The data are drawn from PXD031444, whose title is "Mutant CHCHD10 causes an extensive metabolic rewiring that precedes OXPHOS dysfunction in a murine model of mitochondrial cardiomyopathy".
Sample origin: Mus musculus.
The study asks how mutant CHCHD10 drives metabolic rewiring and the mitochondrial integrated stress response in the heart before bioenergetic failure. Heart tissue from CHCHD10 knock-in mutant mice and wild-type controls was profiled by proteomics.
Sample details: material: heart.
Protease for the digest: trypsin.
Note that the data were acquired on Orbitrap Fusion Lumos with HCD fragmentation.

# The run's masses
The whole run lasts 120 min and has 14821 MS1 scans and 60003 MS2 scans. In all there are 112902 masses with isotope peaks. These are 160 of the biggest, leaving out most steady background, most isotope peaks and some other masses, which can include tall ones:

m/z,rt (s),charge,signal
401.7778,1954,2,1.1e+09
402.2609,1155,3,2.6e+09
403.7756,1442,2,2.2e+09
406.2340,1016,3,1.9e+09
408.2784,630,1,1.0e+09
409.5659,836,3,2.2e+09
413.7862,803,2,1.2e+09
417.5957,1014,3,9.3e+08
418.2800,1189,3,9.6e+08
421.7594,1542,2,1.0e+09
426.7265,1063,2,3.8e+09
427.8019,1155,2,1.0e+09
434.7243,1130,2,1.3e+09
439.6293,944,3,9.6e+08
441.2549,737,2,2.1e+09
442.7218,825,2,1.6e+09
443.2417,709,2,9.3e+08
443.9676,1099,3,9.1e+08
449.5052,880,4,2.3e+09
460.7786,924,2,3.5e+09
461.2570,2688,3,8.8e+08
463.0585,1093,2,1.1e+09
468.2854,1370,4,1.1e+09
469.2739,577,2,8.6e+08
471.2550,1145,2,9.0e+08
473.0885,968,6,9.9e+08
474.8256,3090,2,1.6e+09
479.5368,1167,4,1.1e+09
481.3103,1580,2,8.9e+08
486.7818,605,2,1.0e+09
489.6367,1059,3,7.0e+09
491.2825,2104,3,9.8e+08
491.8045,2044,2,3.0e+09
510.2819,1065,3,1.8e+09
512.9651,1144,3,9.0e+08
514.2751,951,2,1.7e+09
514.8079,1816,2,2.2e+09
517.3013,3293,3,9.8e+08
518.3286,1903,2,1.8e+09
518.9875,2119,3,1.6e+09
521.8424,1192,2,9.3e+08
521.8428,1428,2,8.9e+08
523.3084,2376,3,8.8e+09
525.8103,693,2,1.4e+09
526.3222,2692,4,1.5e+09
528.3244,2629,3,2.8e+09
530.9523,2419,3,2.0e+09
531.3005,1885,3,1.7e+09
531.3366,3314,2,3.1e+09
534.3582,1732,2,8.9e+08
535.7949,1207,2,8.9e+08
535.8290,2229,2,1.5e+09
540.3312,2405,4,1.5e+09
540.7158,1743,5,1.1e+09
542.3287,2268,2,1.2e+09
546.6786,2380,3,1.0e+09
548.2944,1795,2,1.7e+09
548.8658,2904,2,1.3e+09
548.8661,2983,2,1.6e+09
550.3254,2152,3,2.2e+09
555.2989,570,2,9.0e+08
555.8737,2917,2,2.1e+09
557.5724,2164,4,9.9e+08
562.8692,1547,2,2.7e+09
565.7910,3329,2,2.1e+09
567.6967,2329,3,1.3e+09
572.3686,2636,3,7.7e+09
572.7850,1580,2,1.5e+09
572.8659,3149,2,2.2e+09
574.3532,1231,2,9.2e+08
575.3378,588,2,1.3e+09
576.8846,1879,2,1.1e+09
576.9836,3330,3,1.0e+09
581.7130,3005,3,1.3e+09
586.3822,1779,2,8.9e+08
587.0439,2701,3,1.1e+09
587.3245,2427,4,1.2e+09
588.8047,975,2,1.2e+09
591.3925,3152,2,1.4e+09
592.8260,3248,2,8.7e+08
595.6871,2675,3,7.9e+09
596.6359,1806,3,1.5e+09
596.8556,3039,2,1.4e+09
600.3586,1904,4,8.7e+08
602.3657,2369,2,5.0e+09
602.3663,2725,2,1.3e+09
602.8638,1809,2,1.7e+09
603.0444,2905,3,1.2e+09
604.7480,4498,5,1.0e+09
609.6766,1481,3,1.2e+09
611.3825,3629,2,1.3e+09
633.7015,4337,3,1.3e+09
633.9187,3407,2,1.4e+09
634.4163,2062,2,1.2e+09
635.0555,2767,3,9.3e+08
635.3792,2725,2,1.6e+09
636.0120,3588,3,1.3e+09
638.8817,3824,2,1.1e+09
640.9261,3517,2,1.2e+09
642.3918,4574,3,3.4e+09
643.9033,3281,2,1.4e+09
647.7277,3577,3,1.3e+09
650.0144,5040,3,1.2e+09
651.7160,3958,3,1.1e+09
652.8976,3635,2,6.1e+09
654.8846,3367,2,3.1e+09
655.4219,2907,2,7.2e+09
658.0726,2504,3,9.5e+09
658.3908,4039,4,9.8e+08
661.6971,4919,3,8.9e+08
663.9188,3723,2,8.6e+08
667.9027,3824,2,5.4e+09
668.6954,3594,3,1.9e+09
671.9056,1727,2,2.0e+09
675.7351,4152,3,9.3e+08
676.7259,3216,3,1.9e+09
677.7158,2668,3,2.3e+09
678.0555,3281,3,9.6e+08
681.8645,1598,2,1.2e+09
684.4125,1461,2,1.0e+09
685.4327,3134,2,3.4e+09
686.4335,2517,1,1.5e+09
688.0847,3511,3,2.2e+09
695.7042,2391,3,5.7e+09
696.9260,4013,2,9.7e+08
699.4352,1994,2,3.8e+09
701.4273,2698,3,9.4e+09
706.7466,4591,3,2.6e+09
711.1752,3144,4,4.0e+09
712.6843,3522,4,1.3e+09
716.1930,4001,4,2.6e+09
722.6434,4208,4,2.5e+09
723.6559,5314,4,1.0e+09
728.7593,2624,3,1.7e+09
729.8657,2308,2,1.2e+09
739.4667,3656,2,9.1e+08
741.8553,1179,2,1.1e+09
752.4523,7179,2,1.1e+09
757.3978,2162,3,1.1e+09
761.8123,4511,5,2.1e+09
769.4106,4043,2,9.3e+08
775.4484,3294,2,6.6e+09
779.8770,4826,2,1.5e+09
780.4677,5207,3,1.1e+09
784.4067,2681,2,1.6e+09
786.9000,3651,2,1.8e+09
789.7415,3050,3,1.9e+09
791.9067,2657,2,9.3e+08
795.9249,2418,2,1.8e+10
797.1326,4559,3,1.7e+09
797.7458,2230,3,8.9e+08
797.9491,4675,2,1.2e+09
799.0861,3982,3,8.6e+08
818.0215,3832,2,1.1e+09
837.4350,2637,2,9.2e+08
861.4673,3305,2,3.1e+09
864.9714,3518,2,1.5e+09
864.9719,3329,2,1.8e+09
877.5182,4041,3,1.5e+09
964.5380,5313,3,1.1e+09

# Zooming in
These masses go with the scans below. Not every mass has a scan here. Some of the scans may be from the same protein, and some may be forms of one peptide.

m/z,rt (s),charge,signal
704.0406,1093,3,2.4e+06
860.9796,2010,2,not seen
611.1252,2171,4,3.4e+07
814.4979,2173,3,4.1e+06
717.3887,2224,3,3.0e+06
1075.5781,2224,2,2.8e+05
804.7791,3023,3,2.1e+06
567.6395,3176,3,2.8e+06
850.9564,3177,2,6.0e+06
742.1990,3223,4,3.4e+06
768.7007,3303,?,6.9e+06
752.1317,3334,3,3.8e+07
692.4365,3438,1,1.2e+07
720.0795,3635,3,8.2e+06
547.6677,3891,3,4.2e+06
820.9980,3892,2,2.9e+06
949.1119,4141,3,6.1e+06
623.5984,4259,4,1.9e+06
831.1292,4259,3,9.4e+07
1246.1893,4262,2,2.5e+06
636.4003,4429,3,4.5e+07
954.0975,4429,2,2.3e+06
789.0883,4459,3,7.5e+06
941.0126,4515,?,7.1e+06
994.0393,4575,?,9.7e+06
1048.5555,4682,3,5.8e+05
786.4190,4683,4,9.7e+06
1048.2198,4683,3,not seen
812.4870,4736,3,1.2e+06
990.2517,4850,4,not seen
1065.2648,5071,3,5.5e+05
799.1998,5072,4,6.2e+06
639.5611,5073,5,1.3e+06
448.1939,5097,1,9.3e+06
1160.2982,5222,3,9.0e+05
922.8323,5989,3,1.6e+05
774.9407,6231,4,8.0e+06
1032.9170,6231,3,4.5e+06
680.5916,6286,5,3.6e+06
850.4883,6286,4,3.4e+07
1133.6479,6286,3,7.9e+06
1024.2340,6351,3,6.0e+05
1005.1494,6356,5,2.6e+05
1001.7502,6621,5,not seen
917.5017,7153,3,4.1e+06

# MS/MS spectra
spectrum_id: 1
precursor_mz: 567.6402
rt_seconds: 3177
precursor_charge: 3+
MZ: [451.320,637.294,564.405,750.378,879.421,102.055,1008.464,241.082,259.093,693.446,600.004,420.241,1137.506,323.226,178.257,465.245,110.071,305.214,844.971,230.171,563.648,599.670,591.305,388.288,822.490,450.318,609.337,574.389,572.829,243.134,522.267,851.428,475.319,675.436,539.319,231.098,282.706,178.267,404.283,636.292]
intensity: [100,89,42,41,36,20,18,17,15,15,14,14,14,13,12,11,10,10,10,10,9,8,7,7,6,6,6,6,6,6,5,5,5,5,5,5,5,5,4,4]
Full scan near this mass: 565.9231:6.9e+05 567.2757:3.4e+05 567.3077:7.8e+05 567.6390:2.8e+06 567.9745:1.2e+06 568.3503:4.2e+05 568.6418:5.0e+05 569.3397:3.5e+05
Candidates:
- [TMTpro]-C[Carbamidomethyl]GDLEEELK[TMTpro] - very strong, 99%
Source protein: Tropomyosin beta chain (Tpm2, P58774) (or a close relative)
Fragment matches: 102.055 = Imm-E, 231.098 = int(EE-CO), 241.082 = int(EE-H2O), 243.134 = int(LE), 259.093 = int(EE), 282.706 = y2++, 305.214 = whole tag, 451.320 = y1, 465.245 = b1, 522.267 = b2, 564.405 = y2, 637.294 = b3, 675.436 = y3-H2O, 693.446 = y3, 750.378 = b4, 822.490 = y4, 851.428 = a5, 879.421 = b5, 1008.464 = b6, 1137.506 = b7

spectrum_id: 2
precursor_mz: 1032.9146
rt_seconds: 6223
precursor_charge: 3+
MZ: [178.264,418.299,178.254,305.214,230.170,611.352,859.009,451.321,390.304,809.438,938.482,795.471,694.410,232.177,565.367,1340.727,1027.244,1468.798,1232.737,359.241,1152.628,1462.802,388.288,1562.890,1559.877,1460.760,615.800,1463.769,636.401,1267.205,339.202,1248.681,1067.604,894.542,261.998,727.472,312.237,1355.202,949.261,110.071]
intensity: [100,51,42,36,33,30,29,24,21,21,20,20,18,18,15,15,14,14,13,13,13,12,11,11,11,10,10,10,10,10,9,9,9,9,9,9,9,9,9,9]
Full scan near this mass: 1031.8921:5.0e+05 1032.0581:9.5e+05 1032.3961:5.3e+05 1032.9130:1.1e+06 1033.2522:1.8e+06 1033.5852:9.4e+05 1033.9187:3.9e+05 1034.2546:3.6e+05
Candidates:
- [TMTpro]-LFEDELTLDNLTRPQLVALC[Carbamidomethyl]K[TMTpro] - very strong, 99%
Source protein: Mitochondrial proton/calcium exchanger protein (Letm1, Q9Z2I0)
Fragment matches: 305.214 = whole tag, 339.202 = int(PQL), 390.304 = a1, 418.299 = b1, 451.321 = y1, 565.367 = b2, 611.352 = y2, 694.410 = b3, 795.471 = y4, 809.438 = b4, 859.009 = y12++, 894.542 = y5, 938.482 = b5, 1027.244 = prec-NH3+++, 1232.737 = y8

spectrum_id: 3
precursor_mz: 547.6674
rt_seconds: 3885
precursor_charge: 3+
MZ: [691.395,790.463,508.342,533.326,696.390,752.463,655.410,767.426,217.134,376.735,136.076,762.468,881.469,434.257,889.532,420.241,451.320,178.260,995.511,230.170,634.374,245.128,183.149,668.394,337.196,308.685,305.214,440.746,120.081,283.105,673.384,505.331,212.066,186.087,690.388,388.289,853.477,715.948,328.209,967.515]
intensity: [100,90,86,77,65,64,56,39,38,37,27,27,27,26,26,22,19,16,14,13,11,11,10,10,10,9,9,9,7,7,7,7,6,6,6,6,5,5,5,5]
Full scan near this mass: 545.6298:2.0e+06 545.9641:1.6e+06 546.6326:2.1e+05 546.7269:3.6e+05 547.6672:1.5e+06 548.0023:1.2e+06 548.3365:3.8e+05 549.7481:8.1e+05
Candidates:
- [TMTpro]-EVTGVVPFGK[TMTpro] - very strong, 99%
Source protein: Sterol 26-hydroxylase, mitochondrial (Cyp27a1, Q9DBG1)
Fragment matches: 120.081 = Imm-F, 217.134 = int(PF-CO), 245.128 = int(PF), 305.214 = whole tag, 328.209 = y3++, 376.735 = y4++, 434.257 = b1, 451.320 = y1, 505.331 = a2, 508.342 = y2, 533.326 = b2, 634.374 = b3, 655.410 = y3, 673.384 = b4-H2O, 691.395 = b4, 752.463 = y4, 762.468 = a5, 790.463 = b5, 889.532 = b6

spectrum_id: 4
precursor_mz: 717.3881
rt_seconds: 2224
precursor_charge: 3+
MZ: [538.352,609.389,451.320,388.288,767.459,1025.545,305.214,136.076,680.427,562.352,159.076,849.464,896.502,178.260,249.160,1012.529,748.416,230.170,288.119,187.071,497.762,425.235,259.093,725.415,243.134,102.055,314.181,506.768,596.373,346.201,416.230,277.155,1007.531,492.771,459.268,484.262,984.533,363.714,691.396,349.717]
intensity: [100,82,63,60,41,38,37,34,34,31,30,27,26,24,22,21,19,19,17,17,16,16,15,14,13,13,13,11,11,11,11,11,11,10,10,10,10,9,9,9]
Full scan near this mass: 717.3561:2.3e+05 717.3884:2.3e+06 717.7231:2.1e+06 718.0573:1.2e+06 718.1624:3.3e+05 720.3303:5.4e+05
Candidates:
- TGEEK[TMTpro]YIEESAASK[TMTpro] - very strong, 99%
Source protein: Mitochondrial proton/calcium exchanger protein (Letm1, Q9Z2I0)
Fragment matches: 102.055 = Imm-E, 136.076 = Imm-Y, 159.076 = b2, 187.071 = int(GE), 243.134 = int(IE), 249.160 = int(YI-CO), 259.093 = int(EE), 277.155 = int(YI), 288.119 = b3, 305.214 = whole tag, 416.230 = b5-H2O++, 425.235 = b5++, 451.320 = y1, 497.762 = b6-H2O++, 506.768 = b6++, 538.352 = y2, 562.352 = int(EK[TMTpro]), 596.373 = int(K[TMTpro]Y), 609.389 = y3, 680.427 = y4, 691.396 = int(EEK[TMTpro]), 725.415 = int(EK[TMTpro]Y), 748.416 = int(GEEK[TMTpro]), 767.459 = y5, 849.464 = b5, 896.502 = y6, 984.533 = a6, 1007.531 = y7-H2O, 1012.529 = b6, 1025.545 = y7

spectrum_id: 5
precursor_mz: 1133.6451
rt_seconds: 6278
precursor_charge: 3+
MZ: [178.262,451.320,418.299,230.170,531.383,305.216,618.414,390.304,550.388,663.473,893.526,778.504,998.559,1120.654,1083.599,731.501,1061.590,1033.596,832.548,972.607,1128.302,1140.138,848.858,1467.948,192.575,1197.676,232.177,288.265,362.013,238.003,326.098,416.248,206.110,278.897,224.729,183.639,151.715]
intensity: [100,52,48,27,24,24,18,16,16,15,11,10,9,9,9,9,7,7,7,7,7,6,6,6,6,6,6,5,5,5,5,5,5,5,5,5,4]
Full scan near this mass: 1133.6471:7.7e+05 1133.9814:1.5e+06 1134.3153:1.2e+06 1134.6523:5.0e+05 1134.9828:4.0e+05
Candidates:
- [TMTpro]-LISLTSALDDNK[TMTpro]DGNINIDDLVK[TMTpro] - very strong, 99%
Source protein: Mitochondrial proton/calcium exchanger protein (Letm1, Q9Z2I0)
Fragment matches: 305.216 = whole tag, 390.304 = a1, 418.299 = b1, 451.320 = y1, 531.383 = b2, 550.388 = y2, 618.414 = b3, 663.473 = y3, 731.501 = b4, 778.504 = y4, 832.548 = b5, 893.526 = y5, 972.607 = b7-H2O, 1033.596 = y13++, 1083.599 = b15++, 1120.654 = y7, 1140.138 = b16++

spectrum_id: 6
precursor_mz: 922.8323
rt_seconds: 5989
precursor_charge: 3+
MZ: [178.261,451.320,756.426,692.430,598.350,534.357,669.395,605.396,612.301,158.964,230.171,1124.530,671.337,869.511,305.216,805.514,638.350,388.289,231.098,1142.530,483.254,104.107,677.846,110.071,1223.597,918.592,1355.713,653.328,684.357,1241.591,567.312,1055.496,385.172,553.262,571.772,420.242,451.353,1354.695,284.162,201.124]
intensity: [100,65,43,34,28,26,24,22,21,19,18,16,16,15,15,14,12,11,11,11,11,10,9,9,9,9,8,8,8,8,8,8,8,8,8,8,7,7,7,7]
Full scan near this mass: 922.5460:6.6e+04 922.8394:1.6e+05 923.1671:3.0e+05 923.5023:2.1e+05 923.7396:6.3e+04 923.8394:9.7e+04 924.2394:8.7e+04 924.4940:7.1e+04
Candidates:
- LGPSQSTPTGESVISITELISAM[Oxidation]K[TMTpro] - strong, 90%
Source protein: Mitochondrial proton/calcium exchanger protein (Letm1, Q9Z2I0)
Fragment matches: 201.124 = int(IS), 231.098 = int(TE), 305.216 = whole tag, 385.172 = int(PTGE), 451.320 = y1, 483.254 = b5, 534.357 = y2-CH4SO, 553.262 = b6-NH3, 598.350 = y2, 605.396 = y3-CH4SO, 653.328 = b7-H2O, 669.395 = y3, 671.337 = b7, 692.430 = y4-CH4SO, 756.426 = y4, 805.514 = y5-CH4SO, 869.511 = y5, 918.592 = y6-CH4SO, 1055.496 = b11, 1124.530 = b12-H2O, 1142.530 = b12, 1223.597 = b13-H2O, 1241.591 = b13, 1354.695 = b14

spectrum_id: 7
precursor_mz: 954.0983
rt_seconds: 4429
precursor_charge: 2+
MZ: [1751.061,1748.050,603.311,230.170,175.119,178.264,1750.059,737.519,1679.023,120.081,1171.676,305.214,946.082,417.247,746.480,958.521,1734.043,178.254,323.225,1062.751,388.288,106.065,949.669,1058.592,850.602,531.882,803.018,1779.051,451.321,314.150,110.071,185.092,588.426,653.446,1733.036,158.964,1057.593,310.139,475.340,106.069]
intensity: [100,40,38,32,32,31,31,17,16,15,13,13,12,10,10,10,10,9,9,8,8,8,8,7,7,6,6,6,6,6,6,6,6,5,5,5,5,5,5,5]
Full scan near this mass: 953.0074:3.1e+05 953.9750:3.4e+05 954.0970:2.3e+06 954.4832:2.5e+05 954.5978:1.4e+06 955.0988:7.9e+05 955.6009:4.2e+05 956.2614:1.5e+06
Candidates:
- [TMTpro]-K[TMTpro]LVILEGELER - very strong, 99%
Source protein: Tropomyosin beta chain (Tpm2, P58774)
Fragment matches: 175.119 = y1, 305.214 = whole tag, 417.247 = y3, 588.426 = b5++, 603.311 = y5, 737.519 = b1, 850.602 = b2, 949.669 = b3, 958.521 = y8, 1057.593 = y9, 1062.751 = b4

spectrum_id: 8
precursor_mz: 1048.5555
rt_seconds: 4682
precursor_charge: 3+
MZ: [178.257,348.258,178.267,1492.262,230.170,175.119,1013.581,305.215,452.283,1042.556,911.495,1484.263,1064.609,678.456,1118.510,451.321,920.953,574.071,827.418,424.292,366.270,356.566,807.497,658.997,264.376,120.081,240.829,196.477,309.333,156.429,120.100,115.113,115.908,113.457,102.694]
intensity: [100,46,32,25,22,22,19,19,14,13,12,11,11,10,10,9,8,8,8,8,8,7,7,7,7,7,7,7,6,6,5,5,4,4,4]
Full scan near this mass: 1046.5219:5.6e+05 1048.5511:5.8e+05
Candidates:
- [TMTpro]-FC[Carbamidomethyl]GWFDAELSEK[TMTpro]GAEEAK[TMTpro]R via the M+1 peak - strong, 90%
Source protein: Phosphoglycerate mutase 2 (Pgam2, O70250)
Fragment matches: 120.081 = Imm-F, 175.119 = y1, 305.215 = whole tag, 424.292 = a1, 452.283 = b1, 678.456 = y3, 807.497 = y4, 1013.581 = y13++, 1042.556 = prec-NH3+++, 1064.609 = y7

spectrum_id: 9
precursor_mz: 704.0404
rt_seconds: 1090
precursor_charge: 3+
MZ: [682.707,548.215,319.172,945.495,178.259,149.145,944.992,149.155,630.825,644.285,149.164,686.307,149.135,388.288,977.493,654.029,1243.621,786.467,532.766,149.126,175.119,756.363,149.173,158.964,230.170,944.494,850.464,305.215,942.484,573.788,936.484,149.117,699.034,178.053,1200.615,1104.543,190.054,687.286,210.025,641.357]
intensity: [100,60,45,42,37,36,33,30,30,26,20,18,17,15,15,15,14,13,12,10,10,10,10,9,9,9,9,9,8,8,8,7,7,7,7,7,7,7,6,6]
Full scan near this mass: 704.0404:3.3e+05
Candidates:
- [Acetyl]-M[Oxidation]EVK[TMTpro]PPPGRPQPDSGR - weak, 60%
Source protein: Heterogeneous nuclear ribonucleoprotein A3 (Hnrnpa3, Q8BG05), if the peptide is right
Fragment matches: 175.119 = y1, 190.054 = b1, 305.215 = whole tag, 319.172 = y3, 573.788 = y11-NH3++, 630.825 = y12++, 682.707 = prec-CH4SO+++, 756.363 = y7, 786.467 = b4-CH4SO, 850.464 = b4, 1243.621 = y12-NH3

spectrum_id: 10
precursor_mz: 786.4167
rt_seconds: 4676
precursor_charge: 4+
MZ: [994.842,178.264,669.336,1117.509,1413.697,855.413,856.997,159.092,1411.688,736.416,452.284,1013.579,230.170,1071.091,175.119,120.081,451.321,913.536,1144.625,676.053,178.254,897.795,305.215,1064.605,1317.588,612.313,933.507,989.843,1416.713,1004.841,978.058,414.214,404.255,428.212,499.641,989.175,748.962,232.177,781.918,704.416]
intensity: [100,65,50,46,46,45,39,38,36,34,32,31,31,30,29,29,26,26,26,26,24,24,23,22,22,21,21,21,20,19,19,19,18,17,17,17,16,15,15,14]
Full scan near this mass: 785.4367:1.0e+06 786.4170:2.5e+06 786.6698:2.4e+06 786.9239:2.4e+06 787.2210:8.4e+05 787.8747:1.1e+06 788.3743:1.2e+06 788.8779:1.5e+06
Candidates:
- [TMTpro]-FC[Carbamidomethyl]GWFDAELSEK[TMTpro]GAEEAK[TMTpro]R - very strong, 99%
Source protein: Phosphoglycerate mutase 2 (Pgam2, O70250)
Fragment matches: 120.081 = Imm-F, 159.092 = Imm-W, 175.119 = y1, 305.215 = whole tag, 404.255 = y4++, 452.284 = b1, 499.641 = y8+++, 612.313 = b2, 669.336 = b3, 676.053 = y13+++, 748.962 = y8++, 781.918 = prec-H2O++++, 855.413 = b4, 856.997 = y10++, 897.795 = y18+++, 913.536 = y11++, 978.058 = y12++, 1013.579 = y13++, 1064.605 = y7, 1071.091 = y14++, 1117.509 = b6, 1144.625 = y15++, 1317.588 = b8

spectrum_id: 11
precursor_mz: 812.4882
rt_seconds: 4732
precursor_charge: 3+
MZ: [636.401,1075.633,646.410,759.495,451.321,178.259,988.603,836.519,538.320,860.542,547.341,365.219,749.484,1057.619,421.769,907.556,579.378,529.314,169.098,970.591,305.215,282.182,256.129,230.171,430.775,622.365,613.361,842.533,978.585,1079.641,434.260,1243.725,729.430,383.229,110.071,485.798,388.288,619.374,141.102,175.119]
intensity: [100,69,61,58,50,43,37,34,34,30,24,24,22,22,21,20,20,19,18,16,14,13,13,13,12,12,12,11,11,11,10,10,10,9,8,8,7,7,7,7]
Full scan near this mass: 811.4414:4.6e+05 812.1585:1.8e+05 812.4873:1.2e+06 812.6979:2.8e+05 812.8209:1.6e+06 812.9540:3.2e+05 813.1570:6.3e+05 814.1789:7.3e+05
Candidates:
- [TMTpro]-EIVLTQSPAITAASLGQK[TMTpro] - very strong, 99%
Source protein: Ig kappa chain V-VI region XRPC 44 (P01675)
Fragment matches: 141.102 = int(PA-CO), 169.098 = int(PA), 256.129 = int(SPA), 282.182 = int(PAI), 305.215 = whole tag, 383.229 = int(PAIT), 434.260 = b1, 451.321 = y1, 547.341 = b2, 579.378 = y2, 619.374 = y3-NH3, 636.401 = y3, 646.410 = b3, 749.484 = y4, 759.495 = b4, 836.519 = y5, 842.533 = b5-H2O, 860.542 = b5, 907.556 = y6, 970.591 = b6-H2O, 978.585 = y7, 988.603 = b6, 1057.619 = b7-H2O, 1075.633 = b7, 1079.641 = y8, 1243.725 = b9

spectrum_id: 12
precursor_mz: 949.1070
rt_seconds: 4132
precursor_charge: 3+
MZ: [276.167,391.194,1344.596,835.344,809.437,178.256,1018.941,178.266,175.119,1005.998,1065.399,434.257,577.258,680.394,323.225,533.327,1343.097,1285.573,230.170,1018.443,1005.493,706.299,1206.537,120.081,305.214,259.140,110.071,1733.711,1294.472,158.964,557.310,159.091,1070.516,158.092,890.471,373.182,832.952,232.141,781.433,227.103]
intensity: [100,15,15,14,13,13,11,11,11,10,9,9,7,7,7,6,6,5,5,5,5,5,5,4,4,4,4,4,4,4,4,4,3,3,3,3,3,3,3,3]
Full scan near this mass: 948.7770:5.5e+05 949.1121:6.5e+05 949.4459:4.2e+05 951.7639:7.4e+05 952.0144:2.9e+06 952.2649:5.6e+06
Candidates:
- [TMTpro]-EVFEFRPELVNDDDEEADDTR via the M+1 peak - weak, 40%
- [TMTpro]-EVFEFRPELVN[Deamidated]DDDEEADDTR - very weak, 15%
A deamidated peptide is hard to tell from a heavier isotope of the unmodified one.
Source protein: Zinc finger CCCH domain-containing protein 15 (Zc3h15, Q3TIV5), if the peptide is right
Fragment matches (first sequence): 120.081 = Imm-F, 158.092 = y1-NH3, 175.119 = y1, 227.103 = int(PE), 259.140 = y2-NH3, 276.167 = y2, 305.214 = whole tag, 373.182 = y3-H2O, 391.194 = y3, 434.257 = b1, 533.327 = b2, 577.258 = y5, 680.394 = b3, 706.299 = y6, 809.437 = b4, 832.952 = b11++, 835.344 = y7, 890.471 = b12++, 1005.493 = b14++, 1005.998 = b14++ 13C, 1018.443 = y17++, 1018.941 = y17++ 13C, 1065.399 = y9, 1294.472 = y11

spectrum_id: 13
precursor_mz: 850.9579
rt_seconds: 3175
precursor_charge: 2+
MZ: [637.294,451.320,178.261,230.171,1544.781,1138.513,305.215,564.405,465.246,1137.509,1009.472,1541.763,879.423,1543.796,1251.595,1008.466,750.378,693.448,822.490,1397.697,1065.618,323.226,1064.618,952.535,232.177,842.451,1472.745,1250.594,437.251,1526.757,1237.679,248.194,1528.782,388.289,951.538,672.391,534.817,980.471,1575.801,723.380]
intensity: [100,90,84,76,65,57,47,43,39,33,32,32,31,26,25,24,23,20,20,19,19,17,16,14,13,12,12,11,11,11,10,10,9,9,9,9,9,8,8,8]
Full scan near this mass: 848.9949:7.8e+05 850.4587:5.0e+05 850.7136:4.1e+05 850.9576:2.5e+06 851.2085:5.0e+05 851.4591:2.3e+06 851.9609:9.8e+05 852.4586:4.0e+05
Same neutral mass as scan 1, at another charge and at about the same time. The peaks in common include scan 1's b4, b5, b6, b7, y1, y2, y3 and y4.
Candidates:
- [TMTpro]-C[Carbamidomethyl]GDLEEELK[TMTpro] - very strong, 99%
Source protein: Tropomyosin beta chain (Tpm2, P58774) (or a close relative)
Fragment matches: 305.215 = whole tag, 437.251 = a1, 451.320 = y1, 465.246 = b1, 564.405 = y2, 637.294 = b3, 693.448 = y3, 750.378 = b4, 822.490 = y4, 842.451 = prec-NH3++, 879.423 = b5, 951.538 = y5, 980.471 = a6, 1008.466 = b6, 1064.618 = y6, 1065.618 = y6 13C, 1137.509 = b7, 1250.594 = b8

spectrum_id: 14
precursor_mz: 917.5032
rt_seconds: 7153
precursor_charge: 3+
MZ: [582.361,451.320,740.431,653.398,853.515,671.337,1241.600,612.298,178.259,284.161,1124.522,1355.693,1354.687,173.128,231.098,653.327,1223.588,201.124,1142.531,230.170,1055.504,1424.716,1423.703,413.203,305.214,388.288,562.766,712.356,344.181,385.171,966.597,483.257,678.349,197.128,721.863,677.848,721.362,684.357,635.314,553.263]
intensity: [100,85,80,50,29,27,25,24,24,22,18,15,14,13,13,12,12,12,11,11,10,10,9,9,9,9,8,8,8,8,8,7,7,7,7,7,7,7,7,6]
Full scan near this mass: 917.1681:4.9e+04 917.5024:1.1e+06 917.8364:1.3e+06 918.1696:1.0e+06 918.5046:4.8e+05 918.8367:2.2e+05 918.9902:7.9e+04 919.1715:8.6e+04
Against scan 6, this peptide measures about 15.99 Da lighter. Recurring here: that scan's b5, b7, b11, b12, b13, b14 and y1. Moved by the same mass: that scan's y2 to 582.361, y3 to 653.398, y4 to 740.431, y5 to 853.515.
Candidates:
- LGPSQSTPTGESVISITELISAMK[TMTpro] - very strong, 99%
Source protein: Mitochondrial proton/calcium exchanger protein (Letm1, Q9Z2I0)
Fragment matches: 173.128 = int(IS-CO), 201.124 = int(IS), 231.098 = int(TE), 305.214 = whole tag, 344.181 = int(ITE), 385.171 = int(PTGE), 451.320 = y1, 483.257 = b5, 553.263 = b6-NH3, 582.361 = y2, 653.327 = b7-H2O, 653.398 = y3, 671.337 = b7, 740.431 = y4, 853.515 = y5, 966.597 = y6, 1055.504 = b11, 1124.522 = b12-H2O, 1142.531 = b12, 1223.588 = b13-H2O, 1241.600 = b13, 1354.687 = b14, 1355.693 = b14 13C, 1423.703 = b15-H2O, 1424.716 = b15-H2O 13C

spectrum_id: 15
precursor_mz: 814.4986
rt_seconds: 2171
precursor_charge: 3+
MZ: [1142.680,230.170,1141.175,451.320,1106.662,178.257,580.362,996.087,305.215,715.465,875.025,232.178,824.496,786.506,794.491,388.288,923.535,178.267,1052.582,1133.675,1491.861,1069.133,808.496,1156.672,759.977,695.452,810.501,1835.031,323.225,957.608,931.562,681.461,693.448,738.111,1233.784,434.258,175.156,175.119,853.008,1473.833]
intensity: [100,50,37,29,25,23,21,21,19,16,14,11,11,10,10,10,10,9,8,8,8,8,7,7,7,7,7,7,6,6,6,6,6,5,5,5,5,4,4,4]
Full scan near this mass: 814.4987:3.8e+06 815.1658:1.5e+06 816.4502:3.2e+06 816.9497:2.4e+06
Candidates:
- [TMTpro]-GK[TMTpro]YK[TMTpro]EETIEK[TMTpro] - very strong, 99%
Source protein: Large ribosomal subunit protein uL24 (Rpl26, P61255)
Fragment matches: 305.215 = whole tag, 451.320 = y1, 580.362 = y2, 693.448 = y3, 695.452 = b4++, 759.977 = b5++, 794.491 = y4, 808.496 = prec-H2O+++, 824.496 = b6++, 875.025 = b7++, 923.535 = y5, 931.562 = b8++, 957.608 = b3, 996.087 = b9++, 1052.582 = y6

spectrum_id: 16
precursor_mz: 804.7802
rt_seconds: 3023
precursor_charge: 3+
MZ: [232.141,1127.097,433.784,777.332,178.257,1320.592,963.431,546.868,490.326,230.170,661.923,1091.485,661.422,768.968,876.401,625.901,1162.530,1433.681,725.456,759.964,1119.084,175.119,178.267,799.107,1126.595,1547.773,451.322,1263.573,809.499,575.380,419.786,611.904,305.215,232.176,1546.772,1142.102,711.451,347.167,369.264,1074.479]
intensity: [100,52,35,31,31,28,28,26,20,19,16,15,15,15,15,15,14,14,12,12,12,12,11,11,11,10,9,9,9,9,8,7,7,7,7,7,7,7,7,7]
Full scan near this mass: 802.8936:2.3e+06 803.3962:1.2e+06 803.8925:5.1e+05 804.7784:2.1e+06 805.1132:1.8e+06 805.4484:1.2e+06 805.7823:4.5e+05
Candidates:
- [TMTpro]-K[TMTpro]EILGTAQSVGC[Carbamidomethyl]NVDGR - very strong, 99%
Source protein: Large ribosomal subunit protein uL11 (Rpl12, P35979)
Fragment matches: 175.119 = y1, 232.141 = y2, 305.215 = whole tag, 347.167 = y3, 369.264 = b1++, 433.784 = b2++, 490.326 = b3++, 546.868 = b4++, 575.380 = b5++, 625.901 = b6++, 661.422 = b7++, 661.923 = b7++ 13C, 725.456 = b8++, 759.964 = b9-H2O++, 768.968 = b9++, 777.332 = y7, 799.107 = prec-NH3+++, 809.499 = b10-H2O++, 876.401 = y8, 963.431 = y9, 1091.485 = y10, 1162.530 = y11, 1263.573 = y12, 1320.592 = y13, 1433.681 = y14, 1546.772 = y15, 1547.773 = y15 13C

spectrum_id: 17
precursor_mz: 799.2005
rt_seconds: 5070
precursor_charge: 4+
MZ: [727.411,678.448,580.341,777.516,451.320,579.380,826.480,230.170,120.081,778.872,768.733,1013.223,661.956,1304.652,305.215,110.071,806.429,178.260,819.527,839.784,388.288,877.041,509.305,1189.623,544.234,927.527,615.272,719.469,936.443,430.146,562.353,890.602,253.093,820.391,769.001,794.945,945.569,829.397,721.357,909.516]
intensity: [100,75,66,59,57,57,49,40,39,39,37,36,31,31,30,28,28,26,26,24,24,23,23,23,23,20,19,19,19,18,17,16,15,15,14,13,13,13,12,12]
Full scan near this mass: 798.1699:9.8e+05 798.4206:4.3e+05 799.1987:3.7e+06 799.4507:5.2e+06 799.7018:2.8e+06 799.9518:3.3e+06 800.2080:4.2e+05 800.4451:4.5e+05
Candidates:
- [TMTpro]-GFAFVTFDDHDTVDK[TMTpro]IVVQK[TMTpro] - very strong, 99%
Source protein: Heterogeneous nuclear ribonucleoprotein A3 (Hnrnpa3, Q8BG05)
Fragment matches: 110.071 = Imm-H, 120.081 = Imm-F, 253.093 = int(DH), 305.215 = whole tag, 451.320 = y1, 509.305 = b2, 562.353 = y2-NH3, 579.380 = y2, 580.341 = b3, 661.956 = y6++, 678.448 = y3, 719.469 = y7++, 721.357 = b10++, 727.411 = b4, 768.733 = b15+++, 769.001 = y8++, 777.516 = y4, 778.872 = b11++, 794.945 = prec-NH3++++, 806.429 = b16+++, 819.527 = y9++, 820.391 = b12-H2O++, 826.480 = b5, 829.397 = b12++, 877.041 = y10++, 890.602 = y5, 909.516 = b6-H2O, 927.527 = b6, 936.443 = b14++, 945.569 = y11++, 1189.623 = b8, 1304.652 = b9

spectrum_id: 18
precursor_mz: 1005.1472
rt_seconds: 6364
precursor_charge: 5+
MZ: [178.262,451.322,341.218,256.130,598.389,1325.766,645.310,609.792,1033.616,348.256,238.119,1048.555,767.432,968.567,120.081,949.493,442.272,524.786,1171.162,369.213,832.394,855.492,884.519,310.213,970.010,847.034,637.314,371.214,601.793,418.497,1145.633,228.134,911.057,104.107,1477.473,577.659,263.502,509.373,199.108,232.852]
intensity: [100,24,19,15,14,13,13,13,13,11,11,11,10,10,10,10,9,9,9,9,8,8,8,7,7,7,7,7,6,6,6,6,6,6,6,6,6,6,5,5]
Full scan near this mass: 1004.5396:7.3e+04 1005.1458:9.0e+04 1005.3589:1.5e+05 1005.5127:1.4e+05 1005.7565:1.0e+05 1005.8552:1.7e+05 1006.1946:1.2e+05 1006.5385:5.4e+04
Candidates:
- [TMTpro]-HLEGM[Oxidation]SDQAIMELN[Deamidated]LPTGIPIVYELDQNLK[TMTpro]PTK[TMTpro]PMR - weak, 55%
- [TMTpro]-HLEGM[Oxidation]SDQAIMELNLPTGIPIVYELDQNLK[TMTpro]PTK[TMTpro]PMR via the M+1 peak - very weak, 25%
- [TMTpro]-HLEGMSDQAIM[Oxidation]ELNLPTGIPIVYELDQNLK[TMTpro]PTK[TMTpro]PMR via the M+1 peak - very weak, 5%
Source protein: Phosphoglycerate mutase 2 (Pgam2, O70250)
Fragment matches (first sequence): 238.119 = int(PTG-H2O), 256.130 = int(PTG), 310.213 = int(PIV), 369.213 = int(LPTG), 371.214 = b4++, 442.272 = b1, 609.792 = b8++, 645.310 = b9++, 847.034 = y9++, 911.057 = y10++, 968.567 = y11++, 1033.616 = y6, 1171.162 = y14++, 1325.766 = y17++

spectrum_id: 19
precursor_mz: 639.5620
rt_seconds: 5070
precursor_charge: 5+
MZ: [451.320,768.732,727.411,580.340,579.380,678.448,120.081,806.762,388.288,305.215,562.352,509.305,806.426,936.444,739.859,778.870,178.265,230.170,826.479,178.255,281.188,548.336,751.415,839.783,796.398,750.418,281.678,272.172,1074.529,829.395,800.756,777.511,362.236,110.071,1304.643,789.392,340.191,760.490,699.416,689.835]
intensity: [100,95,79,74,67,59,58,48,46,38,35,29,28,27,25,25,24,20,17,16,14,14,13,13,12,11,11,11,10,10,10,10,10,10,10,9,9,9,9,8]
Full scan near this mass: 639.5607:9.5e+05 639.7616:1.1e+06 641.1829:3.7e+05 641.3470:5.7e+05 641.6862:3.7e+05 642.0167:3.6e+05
The same neutral mass as scan 17, at another charge and at about the same time. Shared peaks include that scan's b12++, b14++, b15+++, b16+++, y1, y2, y3 and y4.
Candidates:
- [TMTpro]-GFAFVTFDDHDTVDK[TMTpro]IVVQK[TMTpro] - very strong, 99%
Source protein: Heterogeneous nuclear ribonucleoprotein A3 (Hnrnpa3, Q8BG05)
Fragment matches: 110.071 = Imm-H, 120.081 = Imm-F, 281.678 = y2-NH3++, 305.215 = whole tag, 362.236 = b1, 451.320 = y1, 509.305 = b2, 548.336 = int(DK[TMTpro]), 562.352 = y2-NH3, 579.380 = y2, 580.340 = b3, 678.448 = y3, 699.416 = a4, 727.411 = b4, 760.490 = y4-NH3, 768.732 = b15+++, 777.511 = y4, 778.870 = b11++, 806.426 = b16+++, 806.762 = b16+++ 13C, 826.479 = b5, 829.395 = b12++, 936.444 = b14++, 1304.643 = b9

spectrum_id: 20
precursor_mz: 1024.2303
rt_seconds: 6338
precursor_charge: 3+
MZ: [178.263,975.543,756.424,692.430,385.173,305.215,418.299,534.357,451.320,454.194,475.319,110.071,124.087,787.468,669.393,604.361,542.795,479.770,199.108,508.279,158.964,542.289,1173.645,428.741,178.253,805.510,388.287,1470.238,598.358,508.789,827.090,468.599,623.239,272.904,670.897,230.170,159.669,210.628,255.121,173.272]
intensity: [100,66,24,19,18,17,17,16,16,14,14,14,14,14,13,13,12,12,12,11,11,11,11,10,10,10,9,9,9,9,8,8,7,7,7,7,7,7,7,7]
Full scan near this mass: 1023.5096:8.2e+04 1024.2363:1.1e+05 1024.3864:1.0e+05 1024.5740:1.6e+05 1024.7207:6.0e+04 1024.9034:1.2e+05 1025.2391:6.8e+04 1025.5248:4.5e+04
Relative to scan 6, the neutral mass is about 304.19 Da heavier. Shared peaks include scan 6's y1, y2, y3 and y4. Moved by the same mass: scan 6's b7 to 975.543.
Candidates:
- [TMTpro]-LGPSQSTPTGESVISITELISAM[Oxidation]K[TMTpro] - strong, 90%
Source protein: Mitochondrial proton/calcium exchanger protein (Letm1, Q9Z2I0)
Fragment matches: 305.215 = whole tag, 385.173 = int(PTGE), 418.299 = b1, 451.320 = y1, 475.319 = b2, 534.357 = y2-CH4SO, 598.358 = y2, 669.393 = y3, 692.430 = y4-CH4SO, 756.424 = y4, 787.468 = b5, 805.510 = y5-CH4SO, 975.543 = b7, 1173.645 = b9

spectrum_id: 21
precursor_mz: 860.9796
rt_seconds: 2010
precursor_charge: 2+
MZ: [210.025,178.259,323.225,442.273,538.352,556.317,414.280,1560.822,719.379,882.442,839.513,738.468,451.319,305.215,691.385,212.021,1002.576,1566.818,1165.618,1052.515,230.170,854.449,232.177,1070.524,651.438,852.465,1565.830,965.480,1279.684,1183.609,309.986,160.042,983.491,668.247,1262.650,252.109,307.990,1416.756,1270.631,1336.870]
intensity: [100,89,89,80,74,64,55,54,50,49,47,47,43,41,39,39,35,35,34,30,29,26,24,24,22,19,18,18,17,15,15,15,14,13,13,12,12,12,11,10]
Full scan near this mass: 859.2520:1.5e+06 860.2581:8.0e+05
Candidates:
- [TMTpro]-HNYYTSISK[TMTpro] - very strong, 99%
Source protein: Phosphoglycerate mutase 2 (Pgam2, O70250)
Fragment matches: 305.215 = whole tag, 414.280 = a1, 442.273 = b1, 451.319 = y1, 538.352 = y2, 556.317 = b2, 651.438 = y3, 691.385 = a3, 719.379 = b3, 738.468 = y4, 839.513 = y5, 852.465 = prec-NH3++, 854.449 = a4, 882.442 = b4, 965.480 = b5-H2O, 983.491 = b5, 1002.576 = y6, 1052.515 = b6-H2O, 1070.524 = b6, 1183.609 = b7, 1262.650 = y8-NH3, 1270.631 = b8, 1279.684 = y8

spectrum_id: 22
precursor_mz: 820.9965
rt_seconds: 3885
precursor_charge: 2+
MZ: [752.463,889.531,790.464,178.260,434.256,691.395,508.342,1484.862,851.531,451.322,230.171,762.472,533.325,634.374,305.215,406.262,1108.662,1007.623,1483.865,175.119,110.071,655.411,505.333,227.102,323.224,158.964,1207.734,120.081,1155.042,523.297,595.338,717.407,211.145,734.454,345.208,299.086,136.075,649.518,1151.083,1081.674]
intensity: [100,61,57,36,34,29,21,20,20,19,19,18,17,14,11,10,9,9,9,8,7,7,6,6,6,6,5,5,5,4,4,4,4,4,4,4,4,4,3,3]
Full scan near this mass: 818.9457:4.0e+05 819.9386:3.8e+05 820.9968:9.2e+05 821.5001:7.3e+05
Same neutral mass as scan 3, at another charge and at about the same time. The peaks in common include scan 3's b3, b4, b5, b6, y1, y2, y3 and y4.
Candidates:
- [TMTpro]-EVTGVVPFGK[TMTpro] - very strong, 99%
Source protein: Sterol 26-hydroxylase, mitochondrial (Cyp27a1, Q9DBG1)
Fragment matches: 120.081 = Imm-F, 305.215 = whole tag, 406.262 = a1, 434.256 = b1, 451.322 = y1, 505.333 = a2, 508.342 = y2, 533.325 = b2, 634.374 = b3, 655.411 = y3, 691.395 = b4, 734.454 = y4-H2O, 752.463 = y4, 762.472 = a5, 790.464 = b5, 851.531 = y5, 889.531 = b6, 1007.623 = y7, 1108.662 = y8, 1207.734 = y9

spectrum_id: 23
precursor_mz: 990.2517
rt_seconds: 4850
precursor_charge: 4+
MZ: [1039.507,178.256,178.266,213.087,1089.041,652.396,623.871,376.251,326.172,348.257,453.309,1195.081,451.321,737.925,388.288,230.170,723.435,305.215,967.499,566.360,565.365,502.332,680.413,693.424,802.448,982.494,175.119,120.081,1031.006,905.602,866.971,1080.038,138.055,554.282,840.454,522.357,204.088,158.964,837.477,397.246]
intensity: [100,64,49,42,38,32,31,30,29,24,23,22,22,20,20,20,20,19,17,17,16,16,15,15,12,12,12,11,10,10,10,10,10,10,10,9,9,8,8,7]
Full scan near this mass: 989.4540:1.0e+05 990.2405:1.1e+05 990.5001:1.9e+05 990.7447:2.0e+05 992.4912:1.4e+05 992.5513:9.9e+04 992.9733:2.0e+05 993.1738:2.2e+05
Candidates:
- [TMTpro]-APK[TMTpro]PEDIDEEDDDVPDLVENFDEASK[TMTpro]N - strong, 90%
Source protein: Transcription factor BTF3 homolog 4 (Btf3l4, Q9CQH7)
Fragment matches: 120.081 = Imm-F, 213.087 = int(PD), 305.215 = whole tag, 326.172 = int(PDL), 348.257 = a1, 376.251 = b1, 453.309 = b3++, 554.282 = int(PDLVE), 565.365 = y2, 566.360 = b5++, 623.871 = b6++, 652.396 = y3, 680.413 = b7++, 723.435 = y4, 737.925 = b8++, 802.448 = b9++, 866.971 = b10++, 905.602 = b3, 967.499 = y6, 1031.006 = b13-NH3++, 1039.507 = b13++, 1080.038 = b14-H2O++, 1089.041 = b14++, 1195.081 = b16++

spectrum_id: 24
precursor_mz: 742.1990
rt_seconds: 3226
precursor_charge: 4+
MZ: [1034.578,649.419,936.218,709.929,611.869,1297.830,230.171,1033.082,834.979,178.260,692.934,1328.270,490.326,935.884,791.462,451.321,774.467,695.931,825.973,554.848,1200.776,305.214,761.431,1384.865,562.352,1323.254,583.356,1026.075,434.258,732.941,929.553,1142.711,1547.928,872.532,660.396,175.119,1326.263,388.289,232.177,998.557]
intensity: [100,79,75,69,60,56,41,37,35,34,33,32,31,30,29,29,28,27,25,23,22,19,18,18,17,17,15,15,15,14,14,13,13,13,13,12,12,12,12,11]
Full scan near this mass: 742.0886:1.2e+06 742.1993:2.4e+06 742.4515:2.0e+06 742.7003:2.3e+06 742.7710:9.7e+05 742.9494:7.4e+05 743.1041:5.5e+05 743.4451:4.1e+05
Candidates:
- [TMTpro]-K[TMTpro]LEEGGPVYSPPAQVVVRK[TMTpro] - very strong, 99%
Source protein: Mitochondrial proton/calcium exchanger protein (Letm1, Q9Z2I0)
Fragment matches: 305.214 = whole tag, 451.321 = y1, 490.326 = b3++, 554.848 = b4++, 583.356 = b5++, 611.869 = b6++, 649.419 = y9++, 660.396 = b7++, 692.934 = y10++, 709.929 = b8++, 774.467 = y11++, 791.462 = b9++, 825.973 = b10-H2O++, 834.979 = b10++, 872.532 = y13++, 929.553 = y15++, 1200.776 = y8, 1297.830 = y9, 1384.865 = y10, 1547.928 = y11

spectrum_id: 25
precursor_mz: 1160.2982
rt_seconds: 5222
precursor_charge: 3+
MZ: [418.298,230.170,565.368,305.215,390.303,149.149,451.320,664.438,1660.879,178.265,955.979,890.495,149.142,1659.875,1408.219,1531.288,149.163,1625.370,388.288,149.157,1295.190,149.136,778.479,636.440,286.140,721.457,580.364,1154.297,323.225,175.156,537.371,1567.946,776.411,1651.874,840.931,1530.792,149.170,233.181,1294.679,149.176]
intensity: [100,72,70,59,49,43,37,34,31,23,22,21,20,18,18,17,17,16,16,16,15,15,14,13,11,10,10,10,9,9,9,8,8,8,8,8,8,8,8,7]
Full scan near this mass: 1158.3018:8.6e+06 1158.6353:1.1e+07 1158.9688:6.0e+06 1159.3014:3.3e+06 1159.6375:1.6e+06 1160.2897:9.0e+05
Candidates:
- [TMTpro]-IFVGGIK[TMTpro]EDTEEYNLRDYFEK[TMTpro] via the M+1 peak - very strong, 99%
Source protein: Heterogeneous nuclear ribonucleoprotein A3 (Hnrnpa3, Q8BG05)
Fragment matches: 305.215 = whole tag, 390.303 = a1, 418.298 = b1, 451.320 = y1, 537.371 = a2, 565.368 = b2, 580.364 = y2, 636.440 = a3, 664.438 = b3, 721.457 = b4, 776.411 = y9++, 778.479 = b5, 840.931 = y10++, 890.495 = y4, 955.979 = y12++, 1154.297 = prec-NH3+++, 1530.792 = y20++, 1531.288 = y20++ 13C, 1567.946 = b9

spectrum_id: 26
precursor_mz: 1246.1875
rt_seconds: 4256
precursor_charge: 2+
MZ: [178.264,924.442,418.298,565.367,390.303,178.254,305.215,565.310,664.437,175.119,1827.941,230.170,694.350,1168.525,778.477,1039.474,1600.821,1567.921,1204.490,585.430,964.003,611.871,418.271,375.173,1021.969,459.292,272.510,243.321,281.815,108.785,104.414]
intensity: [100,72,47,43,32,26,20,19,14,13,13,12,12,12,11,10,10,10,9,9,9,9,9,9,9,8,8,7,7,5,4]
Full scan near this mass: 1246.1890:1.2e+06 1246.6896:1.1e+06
Candidates:
- [TMTpro]-IFVGGIK[TMTpro]EDTEEYNLR - very strong, 99%
Source protein: Heterogeneous nuclear ribonucleoprotein A3 (Hnrnpa3, Q8BG05)
Fragment matches: 175.119 = y1, 305.215 = whole tag, 390.303 = a1, 418.298 = b1, 565.310 = y4, 565.367 = b2, 664.437 = b3, 694.350 = y5, 778.477 = b5, 924.442 = y7, 964.003 = y14++, 1039.474 = y8, 1168.525 = y9, 1567.921 = b9, 1600.821 = y10, 1827.941 = y13

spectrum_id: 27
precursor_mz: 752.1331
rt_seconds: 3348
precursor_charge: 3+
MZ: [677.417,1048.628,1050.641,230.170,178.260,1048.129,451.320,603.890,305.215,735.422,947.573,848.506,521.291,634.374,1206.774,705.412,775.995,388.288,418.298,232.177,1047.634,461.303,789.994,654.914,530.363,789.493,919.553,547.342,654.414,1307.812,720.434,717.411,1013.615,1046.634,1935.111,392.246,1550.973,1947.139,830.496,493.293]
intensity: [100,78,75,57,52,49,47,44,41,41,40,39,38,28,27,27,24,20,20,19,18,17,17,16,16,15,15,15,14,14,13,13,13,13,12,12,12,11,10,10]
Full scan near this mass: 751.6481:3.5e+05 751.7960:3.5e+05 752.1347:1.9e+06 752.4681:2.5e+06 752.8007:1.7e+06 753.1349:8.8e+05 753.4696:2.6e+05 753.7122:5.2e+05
Candidates:
- [TMTpro]-SEITLVTPK[TMTpro]PEK[TMTpro] - very strong, 99%
Source protein: Coatomer subunit gamma-2 (Copg2, Q9QXK3)
Fragment matches: 305.215 = whole tag, 392.246 = b1, 451.320 = y1, 493.293 = a2, 521.291 = b2, 530.363 = int(PK[TMTpro]), 603.890 = y5++, 634.374 = b3, 654.414 = y6++, 654.914 = y6++ 13C, 677.417 = y3, 717.411 = b4-H2O, 735.422 = b4, 789.493 = b9++, 789.994 = b9++ 13C, 830.496 = b5-H2O, 848.506 = b5, 947.573 = b6, 1048.628 = b7, 1206.774 = y5, 1307.812 = y6

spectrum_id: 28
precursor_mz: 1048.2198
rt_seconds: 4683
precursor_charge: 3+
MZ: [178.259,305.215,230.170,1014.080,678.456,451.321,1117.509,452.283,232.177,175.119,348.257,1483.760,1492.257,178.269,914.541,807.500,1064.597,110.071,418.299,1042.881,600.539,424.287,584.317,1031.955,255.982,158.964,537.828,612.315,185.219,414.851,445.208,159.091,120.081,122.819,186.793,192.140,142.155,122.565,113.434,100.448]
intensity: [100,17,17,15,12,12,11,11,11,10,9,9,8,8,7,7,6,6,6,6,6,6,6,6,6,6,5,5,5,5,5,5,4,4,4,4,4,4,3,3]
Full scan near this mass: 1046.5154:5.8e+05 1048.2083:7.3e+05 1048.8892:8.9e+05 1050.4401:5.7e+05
The same neutral mass as scan 10, in a different charge state and at about the same time. The peaks in common include that scan's b1, b2, b6, y1 and y7.
Candidates:
- [TMTpro]-FC[Carbamidomethyl]GWFDAELSEK[TMTpro]GAEEAK[TMTpro]R - strong, 90%
Source protein: Phosphoglycerate mutase 2 (Pgam2, O70250)
Fragment matches: 120.081 = Imm-F, 159.091 = Imm-W, 175.119 = y1, 305.215 = whole tag, 424.287 = a1, 452.283 = b1, 584.317 = a2, 612.315 = b2, 678.456 = y3, 807.500 = y4, 1064.597 = y7, 1117.509 = b6

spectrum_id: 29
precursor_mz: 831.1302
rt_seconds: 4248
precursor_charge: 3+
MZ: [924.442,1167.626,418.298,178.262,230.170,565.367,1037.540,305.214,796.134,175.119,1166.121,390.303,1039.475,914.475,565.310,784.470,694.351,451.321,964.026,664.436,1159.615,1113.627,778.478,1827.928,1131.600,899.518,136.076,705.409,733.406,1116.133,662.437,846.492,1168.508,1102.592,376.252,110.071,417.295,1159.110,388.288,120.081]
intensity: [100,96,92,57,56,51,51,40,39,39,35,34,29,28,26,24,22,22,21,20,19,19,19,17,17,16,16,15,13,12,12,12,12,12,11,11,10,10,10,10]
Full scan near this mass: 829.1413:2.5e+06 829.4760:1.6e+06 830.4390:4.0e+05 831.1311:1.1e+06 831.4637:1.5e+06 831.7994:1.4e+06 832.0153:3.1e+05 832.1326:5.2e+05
Same neutral mass as scan 26, in a different charge state and at about the same time. Shared peaks include that scan's b5, y1, y4, y5, y7, y8, y9 and y13.
Candidates:
- [TMTpro]-IFVGGIK[TMTpro]EDTEEYNLR - very strong, 99%
Source protein: Heterogeneous nuclear ribonucleoprotein A3 (Hnrnpa3, Q8BG05)
Fragment matches: 120.081 = Imm-F, 136.076 = Imm-Y, 175.119 = y1, 305.214 = whole tag, 390.303 = a1, 418.298 = b1, 565.310 = y4, 565.367 = b2, 662.437 = b7++, 664.436 = b3, 694.351 = y5, 778.478 = b5, 784.470 = b9++, 899.518 = b11++, 914.475 = y13++, 924.442 = y7, 1037.540 = y15++, 1039.475 = y8, 1102.592 = b14++, 1168.508 = y9, 1827.928 = y13

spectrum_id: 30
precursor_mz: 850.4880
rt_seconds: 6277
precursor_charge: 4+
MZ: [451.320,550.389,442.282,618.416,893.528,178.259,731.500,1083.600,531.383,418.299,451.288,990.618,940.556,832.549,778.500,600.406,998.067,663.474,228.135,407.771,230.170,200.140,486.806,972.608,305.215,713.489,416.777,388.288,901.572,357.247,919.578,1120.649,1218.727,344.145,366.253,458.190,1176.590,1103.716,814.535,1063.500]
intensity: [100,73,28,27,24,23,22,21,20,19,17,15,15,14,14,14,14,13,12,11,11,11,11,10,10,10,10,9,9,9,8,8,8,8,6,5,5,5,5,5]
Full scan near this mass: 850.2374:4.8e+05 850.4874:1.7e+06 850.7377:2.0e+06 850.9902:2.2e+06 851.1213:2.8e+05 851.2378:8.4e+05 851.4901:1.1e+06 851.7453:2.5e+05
The same neutral mass as scan 5, at another charge and at about the same time. Shared peaks include scan 5's b5, b15++, y1, y2, y3, y4, y5 and y7.
Candidates:
- [TMTpro]-LISLTSALDDNK[TMTpro]DGNINIDDLVK[TMTpro] - very strong, 99%
Source protein: Mitochondrial proton/calcium exchanger protein (Letm1, Q9Z2I0)
Fragment matches: 200.140 = int(NI-CO), 228.135 = int(NI), 305.215 = whole tag, 344.145 = int(LDD), 418.299 = b1, 451.320 = y1, 458.190 = int(LDDN), 531.383 = b2, 550.389 = y2, 600.406 = b3-H2O, 618.416 = b3, 663.474 = y3, 713.489 = b4-H2O, 731.500 = b4, 778.500 = y4, 814.535 = b5-H2O, 832.549 = b5, 893.528 = y5, 901.572 = b6-H2O, 919.578 = b6, 940.556 = b12++, 972.608 = b7-H2O, 990.618 = b7, 998.067 = b13++, 1083.600 = b15++, 1120.649 = y7, 1218.727 = b9

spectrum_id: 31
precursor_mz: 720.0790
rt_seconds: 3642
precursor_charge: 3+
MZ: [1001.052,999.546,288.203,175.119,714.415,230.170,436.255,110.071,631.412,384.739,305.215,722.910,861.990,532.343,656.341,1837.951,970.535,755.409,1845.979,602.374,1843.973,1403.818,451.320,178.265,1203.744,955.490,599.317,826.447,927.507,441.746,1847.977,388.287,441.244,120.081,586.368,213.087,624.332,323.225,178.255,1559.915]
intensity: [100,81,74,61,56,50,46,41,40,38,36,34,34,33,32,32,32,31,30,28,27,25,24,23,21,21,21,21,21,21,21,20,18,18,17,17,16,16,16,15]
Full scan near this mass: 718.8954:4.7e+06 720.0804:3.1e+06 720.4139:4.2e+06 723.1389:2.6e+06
Candidates:
- [TMTpro]-MYGVAEGK[TMTpro]PLSELR - very strong, 99%
Source protein: Fructose-2,6-bisphosphatase TIGAR (Tigar, Q8BZA9)
Fragment matches: 175.119 = y1, 288.203 = y2, 305.215 = whole tag, 436.255 = b1, 599.317 = b2, 602.374 = y8++, 656.341 = b3, 714.415 = y6, 722.910 = b8++, 755.409 = b4, 826.447 = b5, 861.990 = y13++, 927.507 = b12-NH3++, 955.490 = b6, 1203.744 = y8, 1403.818 = y10, 1559.915 = y12

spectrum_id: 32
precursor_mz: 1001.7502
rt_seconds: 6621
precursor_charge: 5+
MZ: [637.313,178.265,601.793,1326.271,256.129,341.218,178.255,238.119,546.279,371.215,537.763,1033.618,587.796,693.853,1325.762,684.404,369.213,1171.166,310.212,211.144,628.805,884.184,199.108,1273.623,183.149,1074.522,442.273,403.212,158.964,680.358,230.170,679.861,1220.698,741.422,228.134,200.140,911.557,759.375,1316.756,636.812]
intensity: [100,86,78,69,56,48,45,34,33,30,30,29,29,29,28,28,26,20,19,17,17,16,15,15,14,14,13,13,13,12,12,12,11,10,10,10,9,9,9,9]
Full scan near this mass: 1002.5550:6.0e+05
Candidates:
- [TMTpro]-HLEGMSDQAIMELNLPTGIPIVYELDQNLK[TMTpro]PTK[TMTpro]PMR - strong, 90%
Source protein: Phosphoglycerate mutase 2 (Pgam2, O70250)
Fragment matches: 183.149 = int(LP-CO), 199.108 = int(PT), 200.140 = int(LN-CO), 211.144 = int(LP), 228.134 = int(LN), 238.119 = int(PTG-H2O), 256.129 = int(PTG), 310.212 = int(PIV), 341.218 = int(LNL), 369.213 = int(LPTG), 371.215 = b4++, 403.212 = y3, 442.273 = b1, 537.763 = b7++, 601.793 = b8++, 628.805 = b9-NH3++, 637.313 = b9++, 684.404 = b3, 693.853 = b10++, 741.422 = b4, 759.375 = b11++, 884.184 = y17+++, 1033.618 = y6, 1074.522 = b7, 1171.166 = y14++, 1220.698 = y15++, 1273.623 = b9, 1316.756 = y17-H2O++, 1325.762 = y17++, 1326.271 = y17++ 13C

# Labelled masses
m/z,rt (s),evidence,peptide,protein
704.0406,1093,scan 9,[Acetyl]-M[Oxidation]EVK[TMTpro]PPPGRPQPDSGR (uncertain),"Hnrnpa3, if the peptide is right"
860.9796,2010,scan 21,[TMTpro]-HNYYTSISK[TMTpro],Pgam2
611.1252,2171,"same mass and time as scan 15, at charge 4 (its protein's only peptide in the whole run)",[TMTpro]-GK[TMTpro]YK[TMTpro]EETIEK[TMTpro],Rpl26 (rests on one peptide)
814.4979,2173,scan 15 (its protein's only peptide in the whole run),[TMTpro]-GK[TMTpro]YK[TMTpro]EETIEK[TMTpro],Rpl26 (rests on one peptide)
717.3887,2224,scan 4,TGEEK[TMTpro]YIEESAASK[TMTpro],Letm1
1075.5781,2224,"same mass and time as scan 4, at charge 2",TGEEK[TMTpro]YIEESAASK[TMTpro],Letm1
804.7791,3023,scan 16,[TMTpro]-K[TMTpro]EILGTAQSVGC[Carbamidomethyl]NVDGR,Rpl12
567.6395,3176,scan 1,[TMTpro]-C[Carbamidomethyl]GDLEEELK[TMTpro],Tpm2 (or a close relative)
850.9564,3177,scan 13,[TMTpro]-C[Carbamidomethyl]GDLEEELK[TMTpro],Tpm2 (or a close relative)
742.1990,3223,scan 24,[TMTpro]-K[TMTpro]LEEGGPVYSPPAQVVVRK[TMTpro],Letm1
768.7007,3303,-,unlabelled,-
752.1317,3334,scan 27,[TMTpro]-SEITLVTPK[TMTpro]PEK[TMTpro],Copg2
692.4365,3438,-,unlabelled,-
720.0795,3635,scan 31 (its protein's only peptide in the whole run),[TMTpro]-MYGVAEGK[TMTpro]PLSELR,Tigar (rests on one peptide)
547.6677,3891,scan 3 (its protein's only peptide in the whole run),[TMTpro]-EVTGVVPFGK[TMTpro],Cyp27a1 (rests on one peptide)
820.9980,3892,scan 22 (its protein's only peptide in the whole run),[TMTpro]-EVTGVVPFGK[TMTpro],Cyp27a1 (rests on one peptide)
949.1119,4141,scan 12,[TMTpro]-EVFEFRPELVNDDDEEADDTR via the M+1 peak (only a guess),"Zc3h15, if the peptide is right"
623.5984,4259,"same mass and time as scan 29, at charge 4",[TMTpro]-IFVGGIK[TMTpro]EDTEEYNLR,Hnrnpa3
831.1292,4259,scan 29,[TMTpro]-IFVGGIK[TMTpro]EDTEEYNLR,Hnrnpa3
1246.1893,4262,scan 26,[TMTpro]-IFVGGIK[TMTpro]EDTEEYNLR,Hnrnpa3
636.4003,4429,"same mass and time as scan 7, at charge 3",[TMTpro]-K[TMTpro]LVILEGELER,Tpm2
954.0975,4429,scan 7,[TMTpro]-K[TMTpro]LVILEGELER,Tpm2
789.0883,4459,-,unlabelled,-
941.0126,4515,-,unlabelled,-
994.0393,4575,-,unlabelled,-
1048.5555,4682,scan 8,[TMTpro]-FC[Carbamidomethyl]GWFDAELSEK[TMTpro]GAEEAK[TMTpro]R via the M+1 peak,Pgam2
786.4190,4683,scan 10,[TMTpro]-FC[Carbamidomethyl]GWFDAELSEK[TMTpro]GAEEAK[TMTpro]R,Pgam2
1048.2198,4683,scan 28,[TMTpro]-FC[Carbamidomethyl]GWFDAELSEK[TMTpro]GAEEAK[TMTpro]R,Pgam2
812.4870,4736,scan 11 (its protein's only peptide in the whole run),[TMTpro]-EIVLTQSPAITAASLGQK[TMTpro],Ig kappa chain V-VI region XRPC 44 (P01675) (rests on one peptide)
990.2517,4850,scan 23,[TMTpro]-APK[TMTpro]PEDIDEEDDDVPDLVENFDEASK[TMTpro]N,Btf3l4
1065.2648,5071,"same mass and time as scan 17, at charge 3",[TMTpro]-GFAFVTFDDHDTVDK[TMTpro]IVVQK[TMTpro],Hnrnpa3
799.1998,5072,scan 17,[TMTpro]-GFAFVTFDDHDTVDK[TMTpro]IVVQK[TMTpro],Hnrnpa3
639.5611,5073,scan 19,[TMTpro]-GFAFVTFDDHDTVDK[TMTpro]IVVQK[TMTpro],Hnrnpa3
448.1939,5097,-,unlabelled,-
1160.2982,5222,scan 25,[TMTpro]-IFVGGIK[TMTpro]EDTEEYNLRDYFEK[TMTpro] via the M+1 peak,Hnrnpa3
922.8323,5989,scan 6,LGPSQSTPTGESVISITELISAM[Oxidation]K[TMTpro],Letm1
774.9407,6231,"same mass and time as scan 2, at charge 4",[TMTpro]-LFEDELTLDNLTRPQLVALC[Carbamidomethyl]K[TMTpro],Letm1
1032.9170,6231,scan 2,[TMTpro]-LFEDELTLDNLTRPQLVALC[Carbamidomethyl]K[TMTpro],Letm1
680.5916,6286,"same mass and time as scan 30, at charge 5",[TMTpro]-LISLTSALDDNK[TMTpro]DGNINIDDLVK[TMTpro],Letm1
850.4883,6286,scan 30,[TMTpro]-LISLTSALDDNK[TMTpro]DGNINIDDLVK[TMTpro],Letm1
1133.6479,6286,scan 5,[TMTpro]-LISLTSALDDNK[TMTpro]DGNINIDDLVK[TMTpro],Letm1
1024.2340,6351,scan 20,[TMTpro]-LGPSQSTPTGESVISITELISAM[Oxidation]K[TMTpro],Letm1
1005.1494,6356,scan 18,[TMTpro]-HLEGM[Oxidation]SDQAIMELN[Deamidated]LPTGIPIVYELDQNLK[TMTpro]PTK[TMTpro]PMR (modification uncertain),Pgam2
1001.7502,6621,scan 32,[TMTpro]-HLEGMSDQAIMELNLPTGIPIVYELDQNLK[TMTpro]PTK[TMTpro]PMR,Pgam2
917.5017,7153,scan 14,LGPSQSTPTGESVISITELISAMK[TMTpro],Letm1

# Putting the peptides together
- Scans 1, 7 and 13: 2 peptides of Tropomyosin beta chain (Tpm2, P58774). These scans cover residues 168-178 and 190-198 of its 284 residues. 1 of the peptides could also come from a close relative.
- Scans 2, 4, 5, 6, 14, 20, 24 and 30: 5 peptides of Mitochondrial proton/calcium exchanger protein (Letm1, Q9Z2I0). These scans cover residues 132-150, 310-330, 592-605, 634-657 and 667-689 of its 738 residues.
- Scans 8, 10, 18, 21, 28 and 32: 3 peptides of Phosphoglycerate mutase 2 (Pgam2, O70250). These scans cover residues 22-40, 130-138 and 196-231 of its 253 residues.
- Scans 17, 19, 25, 26 and 29: 3 peptides of Heterogeneous nuclear ribonucleoprotein A3 (Hnrnpa3, Q8BG05). These scans cover residues 128-148 and 168-187 of its 379 residues. Scan 9 may belong here too.